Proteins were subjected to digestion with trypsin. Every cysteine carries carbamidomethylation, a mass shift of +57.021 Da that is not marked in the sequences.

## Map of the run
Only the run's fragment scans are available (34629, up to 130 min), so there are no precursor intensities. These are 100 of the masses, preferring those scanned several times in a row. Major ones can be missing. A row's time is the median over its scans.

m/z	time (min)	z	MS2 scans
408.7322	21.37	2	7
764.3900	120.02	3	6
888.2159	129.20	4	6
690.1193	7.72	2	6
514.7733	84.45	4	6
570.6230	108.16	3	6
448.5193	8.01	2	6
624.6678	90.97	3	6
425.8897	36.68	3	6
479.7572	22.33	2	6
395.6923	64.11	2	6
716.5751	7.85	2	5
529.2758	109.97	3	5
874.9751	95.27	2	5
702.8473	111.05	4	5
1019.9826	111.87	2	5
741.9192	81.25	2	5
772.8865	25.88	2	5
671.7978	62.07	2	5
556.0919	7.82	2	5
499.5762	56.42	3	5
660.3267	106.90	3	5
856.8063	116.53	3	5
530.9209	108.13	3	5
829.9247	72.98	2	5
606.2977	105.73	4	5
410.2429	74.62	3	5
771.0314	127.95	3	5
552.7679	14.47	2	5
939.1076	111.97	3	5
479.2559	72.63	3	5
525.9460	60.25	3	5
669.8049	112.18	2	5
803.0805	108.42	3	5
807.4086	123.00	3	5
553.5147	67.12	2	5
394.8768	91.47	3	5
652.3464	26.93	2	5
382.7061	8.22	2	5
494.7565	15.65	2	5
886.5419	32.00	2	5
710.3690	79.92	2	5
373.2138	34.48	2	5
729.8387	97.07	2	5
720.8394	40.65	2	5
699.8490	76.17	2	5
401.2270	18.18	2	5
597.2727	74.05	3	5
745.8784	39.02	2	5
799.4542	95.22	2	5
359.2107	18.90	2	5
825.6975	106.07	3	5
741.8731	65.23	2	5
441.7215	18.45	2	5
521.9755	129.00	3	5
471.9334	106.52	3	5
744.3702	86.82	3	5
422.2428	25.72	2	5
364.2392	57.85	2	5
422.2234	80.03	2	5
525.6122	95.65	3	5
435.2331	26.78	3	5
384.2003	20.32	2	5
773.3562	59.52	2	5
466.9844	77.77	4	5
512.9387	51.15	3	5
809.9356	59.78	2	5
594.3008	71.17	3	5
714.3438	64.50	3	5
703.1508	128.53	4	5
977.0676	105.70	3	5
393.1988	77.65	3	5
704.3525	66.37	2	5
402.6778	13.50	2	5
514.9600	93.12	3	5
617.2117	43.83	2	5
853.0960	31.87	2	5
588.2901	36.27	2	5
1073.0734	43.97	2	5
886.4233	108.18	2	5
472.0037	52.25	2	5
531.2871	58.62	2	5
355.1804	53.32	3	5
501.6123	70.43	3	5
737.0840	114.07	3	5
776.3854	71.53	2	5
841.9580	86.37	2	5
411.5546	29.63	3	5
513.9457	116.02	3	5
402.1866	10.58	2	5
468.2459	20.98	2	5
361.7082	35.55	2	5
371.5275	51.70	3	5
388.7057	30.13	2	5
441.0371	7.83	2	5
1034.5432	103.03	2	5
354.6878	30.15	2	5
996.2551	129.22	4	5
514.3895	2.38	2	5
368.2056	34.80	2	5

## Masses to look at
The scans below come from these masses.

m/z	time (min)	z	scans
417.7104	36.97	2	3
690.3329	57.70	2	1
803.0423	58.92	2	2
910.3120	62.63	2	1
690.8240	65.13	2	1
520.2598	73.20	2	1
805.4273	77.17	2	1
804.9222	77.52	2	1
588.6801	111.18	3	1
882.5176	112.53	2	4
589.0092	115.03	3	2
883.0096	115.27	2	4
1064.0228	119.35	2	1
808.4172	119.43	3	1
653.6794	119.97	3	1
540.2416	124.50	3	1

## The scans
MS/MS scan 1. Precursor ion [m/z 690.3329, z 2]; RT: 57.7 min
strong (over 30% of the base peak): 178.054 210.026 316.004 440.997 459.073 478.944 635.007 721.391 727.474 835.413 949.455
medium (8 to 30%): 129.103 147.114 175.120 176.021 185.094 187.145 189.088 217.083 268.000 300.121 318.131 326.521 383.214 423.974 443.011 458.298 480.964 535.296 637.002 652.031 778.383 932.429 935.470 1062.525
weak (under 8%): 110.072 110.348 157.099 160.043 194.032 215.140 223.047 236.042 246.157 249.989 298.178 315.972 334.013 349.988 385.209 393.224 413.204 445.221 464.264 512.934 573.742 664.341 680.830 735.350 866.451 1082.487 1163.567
Candidates:
#1 SETINGNEAAFAR	very strong, 99%
Annotated peaks:
| m/z | ion |
|---|---|
| 175.12 | y1 |
| 246.16 | y2 |
| 393.22 | y3 |
| 464.26 | y4 |
| 535.30 | y5 |
| 664.34 | y6 |
| 778.38 | y7 |
| 835.41 | y8 |
| 949.46 | y9 |
| 1062.53 | y10 |
| 1163.57 | y11 |
| 217.08 | b2 |
| 318.13 | b3 |
| 932.43 | y9-NH3 |
| 300.12 | b3-H2O |
| 413.20 | b4-H2O |
| 189.09 | a2 |

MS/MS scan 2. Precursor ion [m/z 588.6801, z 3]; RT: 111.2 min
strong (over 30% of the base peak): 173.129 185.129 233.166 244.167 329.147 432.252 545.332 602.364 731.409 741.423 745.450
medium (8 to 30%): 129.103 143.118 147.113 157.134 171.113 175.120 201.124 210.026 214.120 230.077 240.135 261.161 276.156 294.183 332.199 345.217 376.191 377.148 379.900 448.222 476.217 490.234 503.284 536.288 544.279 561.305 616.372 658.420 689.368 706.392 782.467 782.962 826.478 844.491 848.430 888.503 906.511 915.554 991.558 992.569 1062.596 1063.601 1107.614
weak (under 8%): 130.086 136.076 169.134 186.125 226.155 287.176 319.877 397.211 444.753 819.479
Candidates:
#1 SIPPVANGLGISILSTPK	very strong, 99%
Annotated peaks:
| m/z | ion |
|---|---|
| 147.11 | y1 |
| 244.17 | y2 |
| 345.22 | y3 |
| 432.25 | y4 |
| 545.33 | y5 |
| 658.42 | y6 |
| 745.45 | y7 |
| 915.55 | y9 |
| 782.47 | y16++ |
| 201.12 | b2 |
| 906.51 | b10 |
| 129.10 | y1-H2O |
| 130.09 | y1-NH3 |
| 226.16 | y2-H2O |
| 888.50 | b10-H2O |
| 173.13 | a2 |
| 294.18 | int. PPV |
| 536.29 | int. PPVANG |
| 782.96 | y16++ iso1 |
Looks chimeric with: IAFLEGIGSLR (2+), giving y1 175.12, b2 185.13, b3 332.20, y6 602.36, y7 731.41, y8 844.49, y9 991.56, y10 1062.60

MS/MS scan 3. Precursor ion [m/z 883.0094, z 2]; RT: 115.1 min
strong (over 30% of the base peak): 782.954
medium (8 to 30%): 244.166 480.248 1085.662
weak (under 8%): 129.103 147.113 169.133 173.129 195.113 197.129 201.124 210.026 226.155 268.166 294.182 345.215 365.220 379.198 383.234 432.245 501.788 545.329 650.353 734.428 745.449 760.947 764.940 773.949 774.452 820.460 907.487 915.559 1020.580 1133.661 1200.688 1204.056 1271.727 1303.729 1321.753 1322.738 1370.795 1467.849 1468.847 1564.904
Against scan 2, this peptide measures about 0.99 Da heavier. The peaks in common include that scan's b2, y1, y2, y3, y4, y5, y7 and y9. Moved by the same mass, divided by the ion's charge: that scan's b10 to 907.49, y16++ to 782.95.
Candidates:
#1 SIPPVAN[Deamidated]GLGISILSTPK	very strong, 99%
Annotated peaks:
| m/z | ion |
|---|---|
| 147.11 | y1 |
| 244.17 | y2 |
| 345.22 | y3 |
| 432.25 | y4 |
| 545.33 | y5 |
| 745.45 | y7 |
| 915.56 | y9 |
| 1085.66 | y11 |
| 1200.69 | y12 |
| 1271.73 | y13 |
| 1370.80 | y14 |
| 1467.85 | y15 |
| 734.43 | y15++ |
| 1564.90 | y16 |
| 782.95 | y16++ |
| 201.12 | b2 |
| 907.49 | b10 |
| 1020.58 | b11 |
| 129.10 | y1-H2O |
| 226.16 | y2-H2O |
| 773.95 | y16-H2O++ |
| 173.13 | a2 |
| 169.13 | int. PV-CO |
| 195.11 | int. PP |
| 197.13 | int. PV |
| 268.17 | int. PVA |
| 294.18 | int. PPV |
| 365.22 | int. PPVA |
| 480.25 | int. PPVAN[Deamidated] |
| 774.45 | y16-H2O++ iso1 |
| 1468.85 | y15 iso1 |

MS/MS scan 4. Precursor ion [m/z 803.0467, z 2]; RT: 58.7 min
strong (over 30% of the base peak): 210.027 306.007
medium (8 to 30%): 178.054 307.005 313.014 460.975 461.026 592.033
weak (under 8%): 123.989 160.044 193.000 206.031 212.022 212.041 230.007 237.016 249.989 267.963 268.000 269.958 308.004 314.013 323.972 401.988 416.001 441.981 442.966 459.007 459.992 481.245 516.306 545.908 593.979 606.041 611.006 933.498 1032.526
Candidates: unidentified

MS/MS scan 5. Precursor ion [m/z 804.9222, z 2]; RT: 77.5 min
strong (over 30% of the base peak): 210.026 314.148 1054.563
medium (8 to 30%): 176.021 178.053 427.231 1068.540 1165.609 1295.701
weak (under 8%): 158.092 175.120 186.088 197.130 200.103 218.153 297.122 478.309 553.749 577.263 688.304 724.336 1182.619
Candidates:
#1 NAQLQPTGSAYFIAK	strong, 90%
Annotated peaks:
| m/z | ion |
|---|---|
| 218.15 | y2 |
| 478.31 | y4 |
| 1054.56 | y10 |
| 1182.62 | y11 |
| 1295.70 | y12 |
| 186.09 | b2 |
| 314.15 | b3 |
| 427.23 | b4 |
| 297.12 | b3-NH3 |
| 158.09 | a2 |
| 200.10 | int. AQ |
| 577.26 | int. PTGSAY |

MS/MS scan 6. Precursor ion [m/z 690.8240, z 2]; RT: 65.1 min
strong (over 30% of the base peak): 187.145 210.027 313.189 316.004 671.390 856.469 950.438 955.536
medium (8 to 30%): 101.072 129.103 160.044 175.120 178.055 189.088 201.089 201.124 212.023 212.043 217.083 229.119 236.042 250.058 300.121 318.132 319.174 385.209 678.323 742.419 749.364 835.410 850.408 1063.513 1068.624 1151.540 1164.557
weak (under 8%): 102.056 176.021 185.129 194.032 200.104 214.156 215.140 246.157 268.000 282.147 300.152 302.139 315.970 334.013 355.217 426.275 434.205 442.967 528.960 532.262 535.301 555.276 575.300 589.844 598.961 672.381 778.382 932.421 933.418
Against scan 1, the neutral mass is about 0.98 Da heavier. The peaks in common include that scan's b2, b3, y1, y2, y5, y7 and y8. Shifted by that mass: scan 1's y9 to 950.44, y10 to 1063.51, y11 to 1164.56.
Candidates:
#1 SETIN[Deamidated]GNEAAFAR	very strong, 99%
Annotated peaks:
| m/z | ion |
|---|---|
| 175.12 | y1 |
| 246.16 | y2 |
| 535.30 | y5 |
| 778.38 | y7 |
| 835.41 | y8 |
| 950.44 | y9 |
| 1063.51 | y10 |
| 532.26 | y10++ |
| 1164.56 | y11 |
| 217.08 | b2 |
| 318.13 | b3 |
| 932.42 | y9-H2O |
| 933.42 | y9-NH3 |
| 300.12 | b3-H2O |
| 189.09 | a2 |
| 102.06 | immonium E |

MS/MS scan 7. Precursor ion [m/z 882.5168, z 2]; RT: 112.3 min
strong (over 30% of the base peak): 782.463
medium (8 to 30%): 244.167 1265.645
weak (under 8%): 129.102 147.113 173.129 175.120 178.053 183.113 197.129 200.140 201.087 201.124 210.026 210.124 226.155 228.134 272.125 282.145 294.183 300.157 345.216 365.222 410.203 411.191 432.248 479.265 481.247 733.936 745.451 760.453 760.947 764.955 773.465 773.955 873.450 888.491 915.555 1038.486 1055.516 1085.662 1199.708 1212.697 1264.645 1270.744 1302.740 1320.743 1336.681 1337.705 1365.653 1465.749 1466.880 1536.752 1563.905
Same neutral mass as scan 2, in a different charge state. Shared peaks include that scan's b2, y1, y2, y3, y4, y7, y9 and y16++.
Candidates:
#1 SIPPVANGLGISILSTPK	very strong, 99%
Annotated peaks:
| m/z | ion |
|---|---|
| 147.11 | y1 |
| 244.17 | y2 |
| 345.22 | y3 |
| 432.25 | y4 |
| 745.45 | y7 |
| 915.56 | y9 |
| 1085.66 | y11 |
| 1199.71 | y12 |
| 1270.74 | y13 |
| 1466.88 | y15 |
| 733.94 | y15++ |
| 1563.91 | y16 |
| 782.46 | y16++ |
| 201.12 | b2 |
| 129.10 | y1-H2O |
| 226.16 | y2-H2O |
| 773.47 | y16-H2O++ |
| 773.96 | y16-NH3++ |
| 183.11 | b2-H2O |
| 888.49 | b10-H2O |
| 173.13 | a2 |
| 197.13 | int. PV |
| 228.13 | int. GLG |
| 294.18 | int. PPV |
| 365.22 | int. PPVA |
| 479.27 | int. PPVAN |

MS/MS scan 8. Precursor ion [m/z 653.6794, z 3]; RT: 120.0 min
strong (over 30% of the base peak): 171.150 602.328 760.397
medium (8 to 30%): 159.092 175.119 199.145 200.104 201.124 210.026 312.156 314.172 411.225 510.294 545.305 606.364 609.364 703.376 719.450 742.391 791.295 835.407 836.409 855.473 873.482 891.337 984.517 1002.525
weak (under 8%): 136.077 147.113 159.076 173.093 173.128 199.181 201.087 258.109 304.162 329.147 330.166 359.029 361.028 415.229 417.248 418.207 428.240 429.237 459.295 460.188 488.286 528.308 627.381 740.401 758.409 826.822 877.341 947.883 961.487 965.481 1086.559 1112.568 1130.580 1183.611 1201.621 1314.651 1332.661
Candidates:
#1 VVDLTVMAQELGTGGALER	very strong, 99%
Annotated peaks:
| m/z | ion |
|---|---|
| 175.12 | y1 |
| 304.16 | y2 |
| 417.25 | y3 |
| 488.29 | y4 |
| 545.31 | y5 |
| 602.33 | y6 |
| 703.38 | y7 |
| 760.40 | y8 |
| 873.48 | y9 |
| 1002.53 | y10 |
| 1130.58 | y11 |
| 1201.62 | y12 |
| 1332.66 | y13 |
| 199.15 | b2 |
| 314.17 | b3 |
| 528.31 | b5 |
| 758.41 | b7 |
| 1086.56 | b10 |
| 742.39 | y8-H2O |
| 855.47 | y9-H2O |
| 428.24 | y9-H2O++ |
| 984.52 | y10-H2O |
| 1112.57 | y11-H2O |
| 1183.61 | y12-H2O |
| 1314.65 | y13-H2O |
| 510.29 | b5-H2O |
| 609.36 | b6-H2O |
| 740.40 | b7-H2O |
| 171.15 | a2 |
| 159.08 | int. GT |
| 173.13 | int. TV-CO |
| 200.10 | int. AQ |
| 201.12 | int. TV |
| 258.11 | int. QE |
| 312.16 | int. DLT-H2O |
| 329.15 | int. AQE |
| 330.17 | int. DLT |
| 429.24 | int. VDLT |
| 460.19 | int. MAQE |

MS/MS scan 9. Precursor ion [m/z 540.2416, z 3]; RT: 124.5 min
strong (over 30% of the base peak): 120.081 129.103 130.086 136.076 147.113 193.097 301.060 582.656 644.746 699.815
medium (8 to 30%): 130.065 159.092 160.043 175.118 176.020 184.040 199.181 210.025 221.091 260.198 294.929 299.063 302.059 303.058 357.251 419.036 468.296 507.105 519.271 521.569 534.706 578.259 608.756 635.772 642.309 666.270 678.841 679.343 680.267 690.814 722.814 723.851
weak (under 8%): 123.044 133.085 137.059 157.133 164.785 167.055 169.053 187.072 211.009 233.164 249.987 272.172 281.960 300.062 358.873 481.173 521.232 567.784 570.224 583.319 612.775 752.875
Candidates: unknown

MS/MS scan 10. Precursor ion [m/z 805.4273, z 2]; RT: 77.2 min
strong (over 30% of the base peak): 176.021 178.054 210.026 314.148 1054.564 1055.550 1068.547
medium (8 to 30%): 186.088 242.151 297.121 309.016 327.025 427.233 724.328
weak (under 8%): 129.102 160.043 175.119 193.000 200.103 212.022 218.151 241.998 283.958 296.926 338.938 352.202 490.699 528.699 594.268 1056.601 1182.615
Candidates:
#1 NAQLQPTGSAYFIAK via the M+1 peak	strong, 85%
Annotated peaks:
| m/z | ion |
|---|---|
| 218.15 | y2 |
| 1054.56 | y10 |
| 1182.62 | y11 |
| 186.09 | b2 |
| 314.15 | b3 |
| 427.23 | b4 |
| 129.10 | y1-H2O |
| 297.12 | b3-NH3 |

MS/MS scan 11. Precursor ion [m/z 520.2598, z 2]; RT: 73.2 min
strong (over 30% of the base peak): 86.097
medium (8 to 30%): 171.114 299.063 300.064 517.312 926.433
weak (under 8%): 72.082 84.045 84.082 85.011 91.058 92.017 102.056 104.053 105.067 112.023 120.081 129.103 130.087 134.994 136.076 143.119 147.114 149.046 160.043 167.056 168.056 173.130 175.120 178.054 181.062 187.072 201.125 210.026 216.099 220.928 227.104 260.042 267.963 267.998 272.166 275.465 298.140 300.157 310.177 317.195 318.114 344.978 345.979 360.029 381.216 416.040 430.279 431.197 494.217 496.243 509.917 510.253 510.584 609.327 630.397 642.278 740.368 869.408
Candidates:
#1 IGEMIDAYK	very strong, 99%
Annotated peaks:
| m/z | ion |
|---|---|
| 147.11 | y1 |
| 310.18 | y2 |
| 381.22 | y3 |
| 496.24 | y4 |
| 609.33 | y5 |
| 740.37 | y6 |
| 869.41 | y7 |
| 926.43 | y8 |
| 171.11 | b2 |
| 300.16 | b3 |
| 431.20 | b4 |
| 129.10 | y1-H2O |
| 130.09 | y1-NH3 |
| 143.12 | a2 |
| 187.07 | int. GE |
| 318.11 | int. GEM |
| 84.05 | immonium E-H2O |
| 84.08 | immonium K-NH3 |
| 86.10 | immonium L/I |
| 102.06 | immonium E |
| 104.05 | immonium M |
| 136.08 | immonium Y |

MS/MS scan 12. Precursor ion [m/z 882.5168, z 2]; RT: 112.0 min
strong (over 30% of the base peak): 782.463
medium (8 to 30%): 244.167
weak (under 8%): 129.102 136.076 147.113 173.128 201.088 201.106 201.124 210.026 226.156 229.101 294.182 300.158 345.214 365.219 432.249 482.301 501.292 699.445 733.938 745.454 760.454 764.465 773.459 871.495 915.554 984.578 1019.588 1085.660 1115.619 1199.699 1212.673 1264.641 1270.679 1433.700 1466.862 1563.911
The same precursor as scan 7 and at about the same time. Recurring here: scan 7's y7, y9, y11, y12, y15, y15++, y16 and y16++.
Candidates:
#1 SIPPVANGLGISILSTPK	very strong, 99%
Annotated peaks:
| m/z | ion |
|---|---|
| 147.11 | y1 |
| 244.17 | y2 |
| 345.21 | y3 |
| 432.25 | y4 |
| 745.45 | y7 |
| 915.55 | y9 |
| 1085.66 | y11 |
| 1199.70 | y12 |
| 1466.86 | y15 |
| 733.94 | y15++ |
| 1563.91 | y16 |
| 782.46 | y16++ |
| 201.12 | b2 |
| 1019.59 | b11 |
| 129.10 | y1-H2O |
| 226.16 | y2-H2O |
| 773.46 | y16-H2O++ |
| 173.13 | a2 |
| 294.18 | int. PPV |
| 365.22 | int. PPVA |
Looks chimeric with: ADIEQLSGNKVDYPMIGDPTLAVAK (3+), giving b3 300.16, y7 699.45, y9 871.50, y10 984.58, y11 1115.62, y12 1212.67, b13 1433.70

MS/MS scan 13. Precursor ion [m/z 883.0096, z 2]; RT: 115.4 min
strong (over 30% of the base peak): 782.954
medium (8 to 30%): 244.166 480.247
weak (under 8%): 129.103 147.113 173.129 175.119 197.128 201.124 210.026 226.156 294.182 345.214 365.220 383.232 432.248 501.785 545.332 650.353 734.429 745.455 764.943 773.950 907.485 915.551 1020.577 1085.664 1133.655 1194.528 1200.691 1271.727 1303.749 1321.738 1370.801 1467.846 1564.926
The same precursor as scan 3 and at about the same time. Shared peaks include that scan's y9, y11, y12, y13, y14, y15, y15++ and y16++.
Candidates:
#1 SIPPVAN[Deamidated]GLGISILSTPK	very strong, 99%
Annotated peaks:
| m/z | ion |
|---|---|
| 147.11 | y1 |
| 244.17 | y2 |
| 345.21 | y3 |
| 432.25 | y4 |
| 545.33 | y5 |
| 745.46 | y7 |
| 915.55 | y9 |
| 1085.66 | y11 |
| 1200.69 | y12 |
| 1271.73 | y13 |
| 1370.80 | y14 |
| 1467.85 | y15 |
| 734.43 | y15++ |
| 782.95 | y16++ |
| 201.12 | b2 |
| 907.49 | b10 |
| 1020.58 | b11 |
| 129.10 | y1-H2O |
| 226.16 | y2-H2O |
| 773.95 | y16-H2O++ |
| 173.13 | a2 |
| 197.13 | int. PV |
| 294.18 | int. PPV |
| 365.22 | int. PPVA |
| 480.25 | int. PPVAN[Deamidated] |

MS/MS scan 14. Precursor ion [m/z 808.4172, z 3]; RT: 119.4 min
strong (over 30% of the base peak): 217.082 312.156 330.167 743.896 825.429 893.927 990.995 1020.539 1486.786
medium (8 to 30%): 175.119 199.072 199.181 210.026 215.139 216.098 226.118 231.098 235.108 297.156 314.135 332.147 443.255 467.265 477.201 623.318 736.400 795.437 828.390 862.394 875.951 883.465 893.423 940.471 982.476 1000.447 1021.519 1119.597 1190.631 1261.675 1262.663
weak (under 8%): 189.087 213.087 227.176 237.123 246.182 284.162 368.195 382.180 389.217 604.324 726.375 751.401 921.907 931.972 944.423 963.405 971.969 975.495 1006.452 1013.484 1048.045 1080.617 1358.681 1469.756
Candidates:
#1 DTLITETYPQAAVHFLSFNQK	strong, 90%
Annotated peaks:
| m/z | ion |
|---|---|
| 389.22 | y3 |
| 623.32 | y5 |
| 736.40 | y6 |
| 883.47 | y7 |
| 1020.54 | y8 |
| 1119.60 | y9 |
| 1190.63 | y10 |
| 1261.68 | y11 |
| 1486.79 | y13 |
| 743.90 | y13++ |
| 825.43 | y14++ |
| 875.95 | y15++ |
| 940.47 | y16++ |
| 991.00 | y17++ |
| 217.08 | b2 |
| 330.17 | b3 |
| 443.26 | b4 |
| 1469.76 | y13-NH3 |
| 931.97 | y16-NH3++ |
| 982.48 | y17-NH3++ |
| 199.07 | b2-H2O |
| 189.09 | a2 |
| 199.18 | int. LI-CO |
| 213.09 | int. TE-H2O |
| 215.14 | int. TL |
| 226.12 | int. PQ |
| 227.18 | int. LI |
| 231.10 | int. TE |
| 235.11 | int. SF |
| 297.16 | int. PQA |
| 314.14 | int. TET-H2O |
| 332.15 | int. TET |
| 368.20 | int. PQAA |
| 467.27 | int. PQAAV |
| 604.32 | int. PQAAVH |

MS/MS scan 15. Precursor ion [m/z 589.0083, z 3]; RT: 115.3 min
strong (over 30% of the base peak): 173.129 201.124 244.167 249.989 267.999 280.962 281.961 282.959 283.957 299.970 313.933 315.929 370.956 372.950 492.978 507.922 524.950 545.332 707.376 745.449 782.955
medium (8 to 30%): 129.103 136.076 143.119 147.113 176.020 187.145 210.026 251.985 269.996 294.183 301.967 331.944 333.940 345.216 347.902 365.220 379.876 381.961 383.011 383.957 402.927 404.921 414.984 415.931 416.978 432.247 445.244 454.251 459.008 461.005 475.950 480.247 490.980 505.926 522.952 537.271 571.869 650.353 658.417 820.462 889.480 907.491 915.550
Same neutral mass as scan 3, in a different charge state and at about the same time. The peaks in common include scan 3's y1, y2, y3, y4, y5, y7, y9 and y16++.
Candidates:
#1 SIPPVAN[Deamidated]GLGISILSTPK	strong, 90%
Annotated peaks:
| m/z | ion |
|---|---|
| 147.11 | y1 |
| 244.17 | y2 |
| 345.22 | y3 |
| 432.25 | y4 |
| 545.33 | y5 |
| 658.42 | y6 |
| 745.45 | y7 |
| 915.55 | y9 |
| 782.96 | y16++ |
| 201.12 | b2 |
| 907.49 | b10 |
| 129.10 | y1-H2O |
| 889.48 | b10-H2O |
| 173.13 | a2 |
| 294.18 | int. PPV |
| 365.22 | int. PPVA |
| 480.25 | int. PPVAN[Deamidated] |
| 537.27 | int. PPVAN[Deamidated]G |

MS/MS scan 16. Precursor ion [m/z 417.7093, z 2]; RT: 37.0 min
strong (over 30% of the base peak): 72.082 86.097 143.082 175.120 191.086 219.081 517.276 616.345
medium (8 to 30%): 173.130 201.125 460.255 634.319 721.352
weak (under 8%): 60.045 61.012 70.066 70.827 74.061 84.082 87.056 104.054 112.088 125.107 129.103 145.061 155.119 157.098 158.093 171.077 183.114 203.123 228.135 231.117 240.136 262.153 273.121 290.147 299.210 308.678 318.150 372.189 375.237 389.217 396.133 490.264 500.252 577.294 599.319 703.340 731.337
Candidates:
#1 SMVGAVDR	very strong, 99%
Annotated peaks:
| m/z | ion |
|---|---|
| 175.12 | y1 |
| 290.15 | y2 |
| 389.22 | y3 |
| 460.26 | y4 |
| 517.28 | y5 |
| 616.35 | y6 |
| 308.68 | y6++ |
| 219.08 | b2 |
| 318.15 | b3 |
| 158.09 | y1-NH3 |
| 273.12 | y2-NH3 |
| 372.19 | y3-NH3 |
| 500.25 | y5-NH3 |
| 599.32 | y6-NH3 |
| 60.05 | a1 |
| 191.09 | a2 |
| 129.10 | int. VG-CO |
| 157.10 | int. VG |
| 203.12 | int. MV-CO |
| 228.14 | int. VGA |
| 231.12 | int. MV |
| 72.08 | immonium V |
| 104.05 | immonium M |
| 112.09 | immonium R-NH3 |

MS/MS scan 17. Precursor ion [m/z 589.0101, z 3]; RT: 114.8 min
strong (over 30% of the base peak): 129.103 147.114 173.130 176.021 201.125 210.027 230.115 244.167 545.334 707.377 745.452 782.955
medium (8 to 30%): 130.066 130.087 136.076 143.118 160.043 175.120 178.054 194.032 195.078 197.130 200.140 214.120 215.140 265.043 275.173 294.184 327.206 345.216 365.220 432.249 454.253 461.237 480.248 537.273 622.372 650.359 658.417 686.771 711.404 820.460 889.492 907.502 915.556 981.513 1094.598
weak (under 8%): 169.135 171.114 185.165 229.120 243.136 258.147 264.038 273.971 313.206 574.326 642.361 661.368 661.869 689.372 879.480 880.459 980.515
The same neutral mass as scan 13, in a different charge state. Recurring here: scan 13's y1, y2, y3, y4, y5, y7, y9 and y16++.
Candidates:
#1 SIPPVAN[Deamidated]GLGISILSTPK	strong, 85%
Annotated peaks:
| m/z | ion |
|---|---|
| 147.11 | y1 |
| 244.17 | y2 |
| 345.22 | y3 |
| 432.25 | y4 |
| 545.33 | y5 |
| 658.42 | y6 |
| 745.45 | y7 |
| 915.56 | y9 |
| 782.96 | y16++ |
| 201.13 | b2 |
| 907.50 | b10 |
| 129.10 | y1-H2O |
| 130.09 | y1-NH3 |
| 327.21 | y3-H2O |
| 889.49 | b10-H2O |
| 173.13 | a2 |
| 143.12 | int. VA-CO |
| 169.14 | int. PV-CO |
| 171.11 | int. VA |
| 197.13 | int. PV |
| 258.15 | int. GIS |
| 294.18 | int. PPV |
| 365.22 | int. PPVA |
| 480.25 | int. PPVAN[Deamidated] |
| 537.27 | int. PPVAN[Deamidated]G |

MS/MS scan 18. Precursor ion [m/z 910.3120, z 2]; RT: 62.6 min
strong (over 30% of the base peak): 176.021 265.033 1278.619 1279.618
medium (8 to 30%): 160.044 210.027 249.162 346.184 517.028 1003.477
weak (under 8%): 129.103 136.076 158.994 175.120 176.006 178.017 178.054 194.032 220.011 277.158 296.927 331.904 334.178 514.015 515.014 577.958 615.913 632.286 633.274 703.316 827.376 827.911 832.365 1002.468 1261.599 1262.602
Candidates: unassigned

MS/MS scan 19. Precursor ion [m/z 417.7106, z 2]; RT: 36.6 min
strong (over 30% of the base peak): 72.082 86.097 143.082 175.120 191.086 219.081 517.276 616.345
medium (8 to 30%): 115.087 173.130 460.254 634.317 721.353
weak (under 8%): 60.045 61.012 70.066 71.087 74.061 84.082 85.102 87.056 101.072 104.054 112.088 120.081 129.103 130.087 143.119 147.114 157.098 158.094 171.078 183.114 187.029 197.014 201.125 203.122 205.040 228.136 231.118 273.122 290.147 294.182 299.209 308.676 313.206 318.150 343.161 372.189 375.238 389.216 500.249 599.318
Same precursor as scan 16 and at about the same time. The peaks in common include that scan's b3, y1, y2, y3, y4, y5, y6 and y6++.
Candidates:
#1 SMVGAVDR	very strong, 99%
Annotated peaks:
| m/z | ion |
|---|---|
| 175.12 | y1 |
| 290.15 | y2 |
| 389.22 | y3 |
| 460.25 | y4 |
| 517.28 | y5 |
| 616.35 | y6 |
| 308.68 | y6++ |
| 219.08 | b2 |
| 318.15 | b3 |
| 158.09 | y1-NH3 |
| 273.12 | y2-NH3 |
| 372.19 | y3-NH3 |
| 500.25 | y5-NH3 |
| 599.32 | y6-NH3 |
| 60.05 | a1 |
| 191.09 | a2 |
| 129.10 | int. VG-CO |
| 157.10 | int. VG |
| 203.12 | int. MV-CO |
| 228.14 | int. VGA |
| 231.12 | int. MV |
| 343.16 | int. GAVD |
| 72.08 | immonium V |
| 104.05 | immonium M |
| 112.09 | immonium R-NH3 |

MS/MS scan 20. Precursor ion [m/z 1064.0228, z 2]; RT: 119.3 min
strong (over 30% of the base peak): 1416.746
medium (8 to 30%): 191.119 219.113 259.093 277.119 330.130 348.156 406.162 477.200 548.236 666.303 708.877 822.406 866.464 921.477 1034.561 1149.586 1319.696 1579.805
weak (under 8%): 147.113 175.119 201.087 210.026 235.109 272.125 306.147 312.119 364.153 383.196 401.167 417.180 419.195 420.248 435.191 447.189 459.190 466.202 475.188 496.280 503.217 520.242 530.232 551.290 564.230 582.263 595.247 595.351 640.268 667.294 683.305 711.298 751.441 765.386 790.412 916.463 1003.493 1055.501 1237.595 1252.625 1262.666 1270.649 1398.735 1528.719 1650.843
Candidates:
#1 AFEEAYPGIDLVGVDMSSVK	very strong, 99%
Annotated peaks:
| m/z | ion |
|---|---|
| 147.11 | y1 |
| 420.25 | y4 |
| 551.29 | y5 |
| 765.39 | y7 |
| 822.41 | y8 |
| 921.48 | y9 |
| 1034.56 | y10 |
| 1149.59 | y11 |
| 1262.67 | y12 |
| 1319.70 | y13 |
| 1416.75 | y14 |
| 708.88 | y14++ |
| 1579.81 | y15 |
| 790.41 | y15++ |
| 1650.84 | y16 |
| 219.11 | b2 |
| 348.16 | b3 |
| 477.20 | b4 |
| 548.24 | b5 |
| 711.30 | b6 |
| 1398.74 | y14-H2O |
| 459.19 | b4-H2O |
| 530.23 | b5-H2O |
| 191.12 | a2 |
| 520.24 | a5 |
| 683.31 | a6 |
| 1055.50 | prec-NH3++ |
| 201.09 | int. EA |
| 235.11 | int. AY |
| 259.09 | int. EE |
| 272.13 | int. GVD |
| 277.12 | int. FE |
| 312.12 | int. EEA-H2O |
| 330.13 | int. EEA |
| 364.15 | int. EAY |
| 383.20 | int. PGID |
| 406.16 | int. FEE |
| 496.28 | int. PGIDL |
| 595.35 | int. PGIDLV |

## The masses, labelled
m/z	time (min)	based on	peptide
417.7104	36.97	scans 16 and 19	SMVGAVDR
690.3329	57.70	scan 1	SETINGNEAAFAR
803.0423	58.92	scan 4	not assigned
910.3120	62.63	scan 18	not assigned
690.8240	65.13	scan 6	SETIN[Deamidated]GNEAAFAR
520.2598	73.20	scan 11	IGEMIDAYK
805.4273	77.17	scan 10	NAQLQPTGSAYFIAK via the M+1 peak
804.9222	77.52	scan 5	NAQLQPTGSAYFIAK
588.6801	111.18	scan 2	SIPPVANGLGISILSTPK
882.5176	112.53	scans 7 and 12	SIPPVANGLGISILSTPK
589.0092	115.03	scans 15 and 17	SIPPVAN[Deamidated]GLGISILSTPK
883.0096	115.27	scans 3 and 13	SIPPVAN[Deamidated]GLGISILSTPK
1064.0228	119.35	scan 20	AFEEAYPGIDLVGVDMSSVK
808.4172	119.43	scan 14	DTLITETYPQAAVHFLSFNQK
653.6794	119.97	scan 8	VVDLTVMAQELGTGGALER
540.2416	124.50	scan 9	not assigned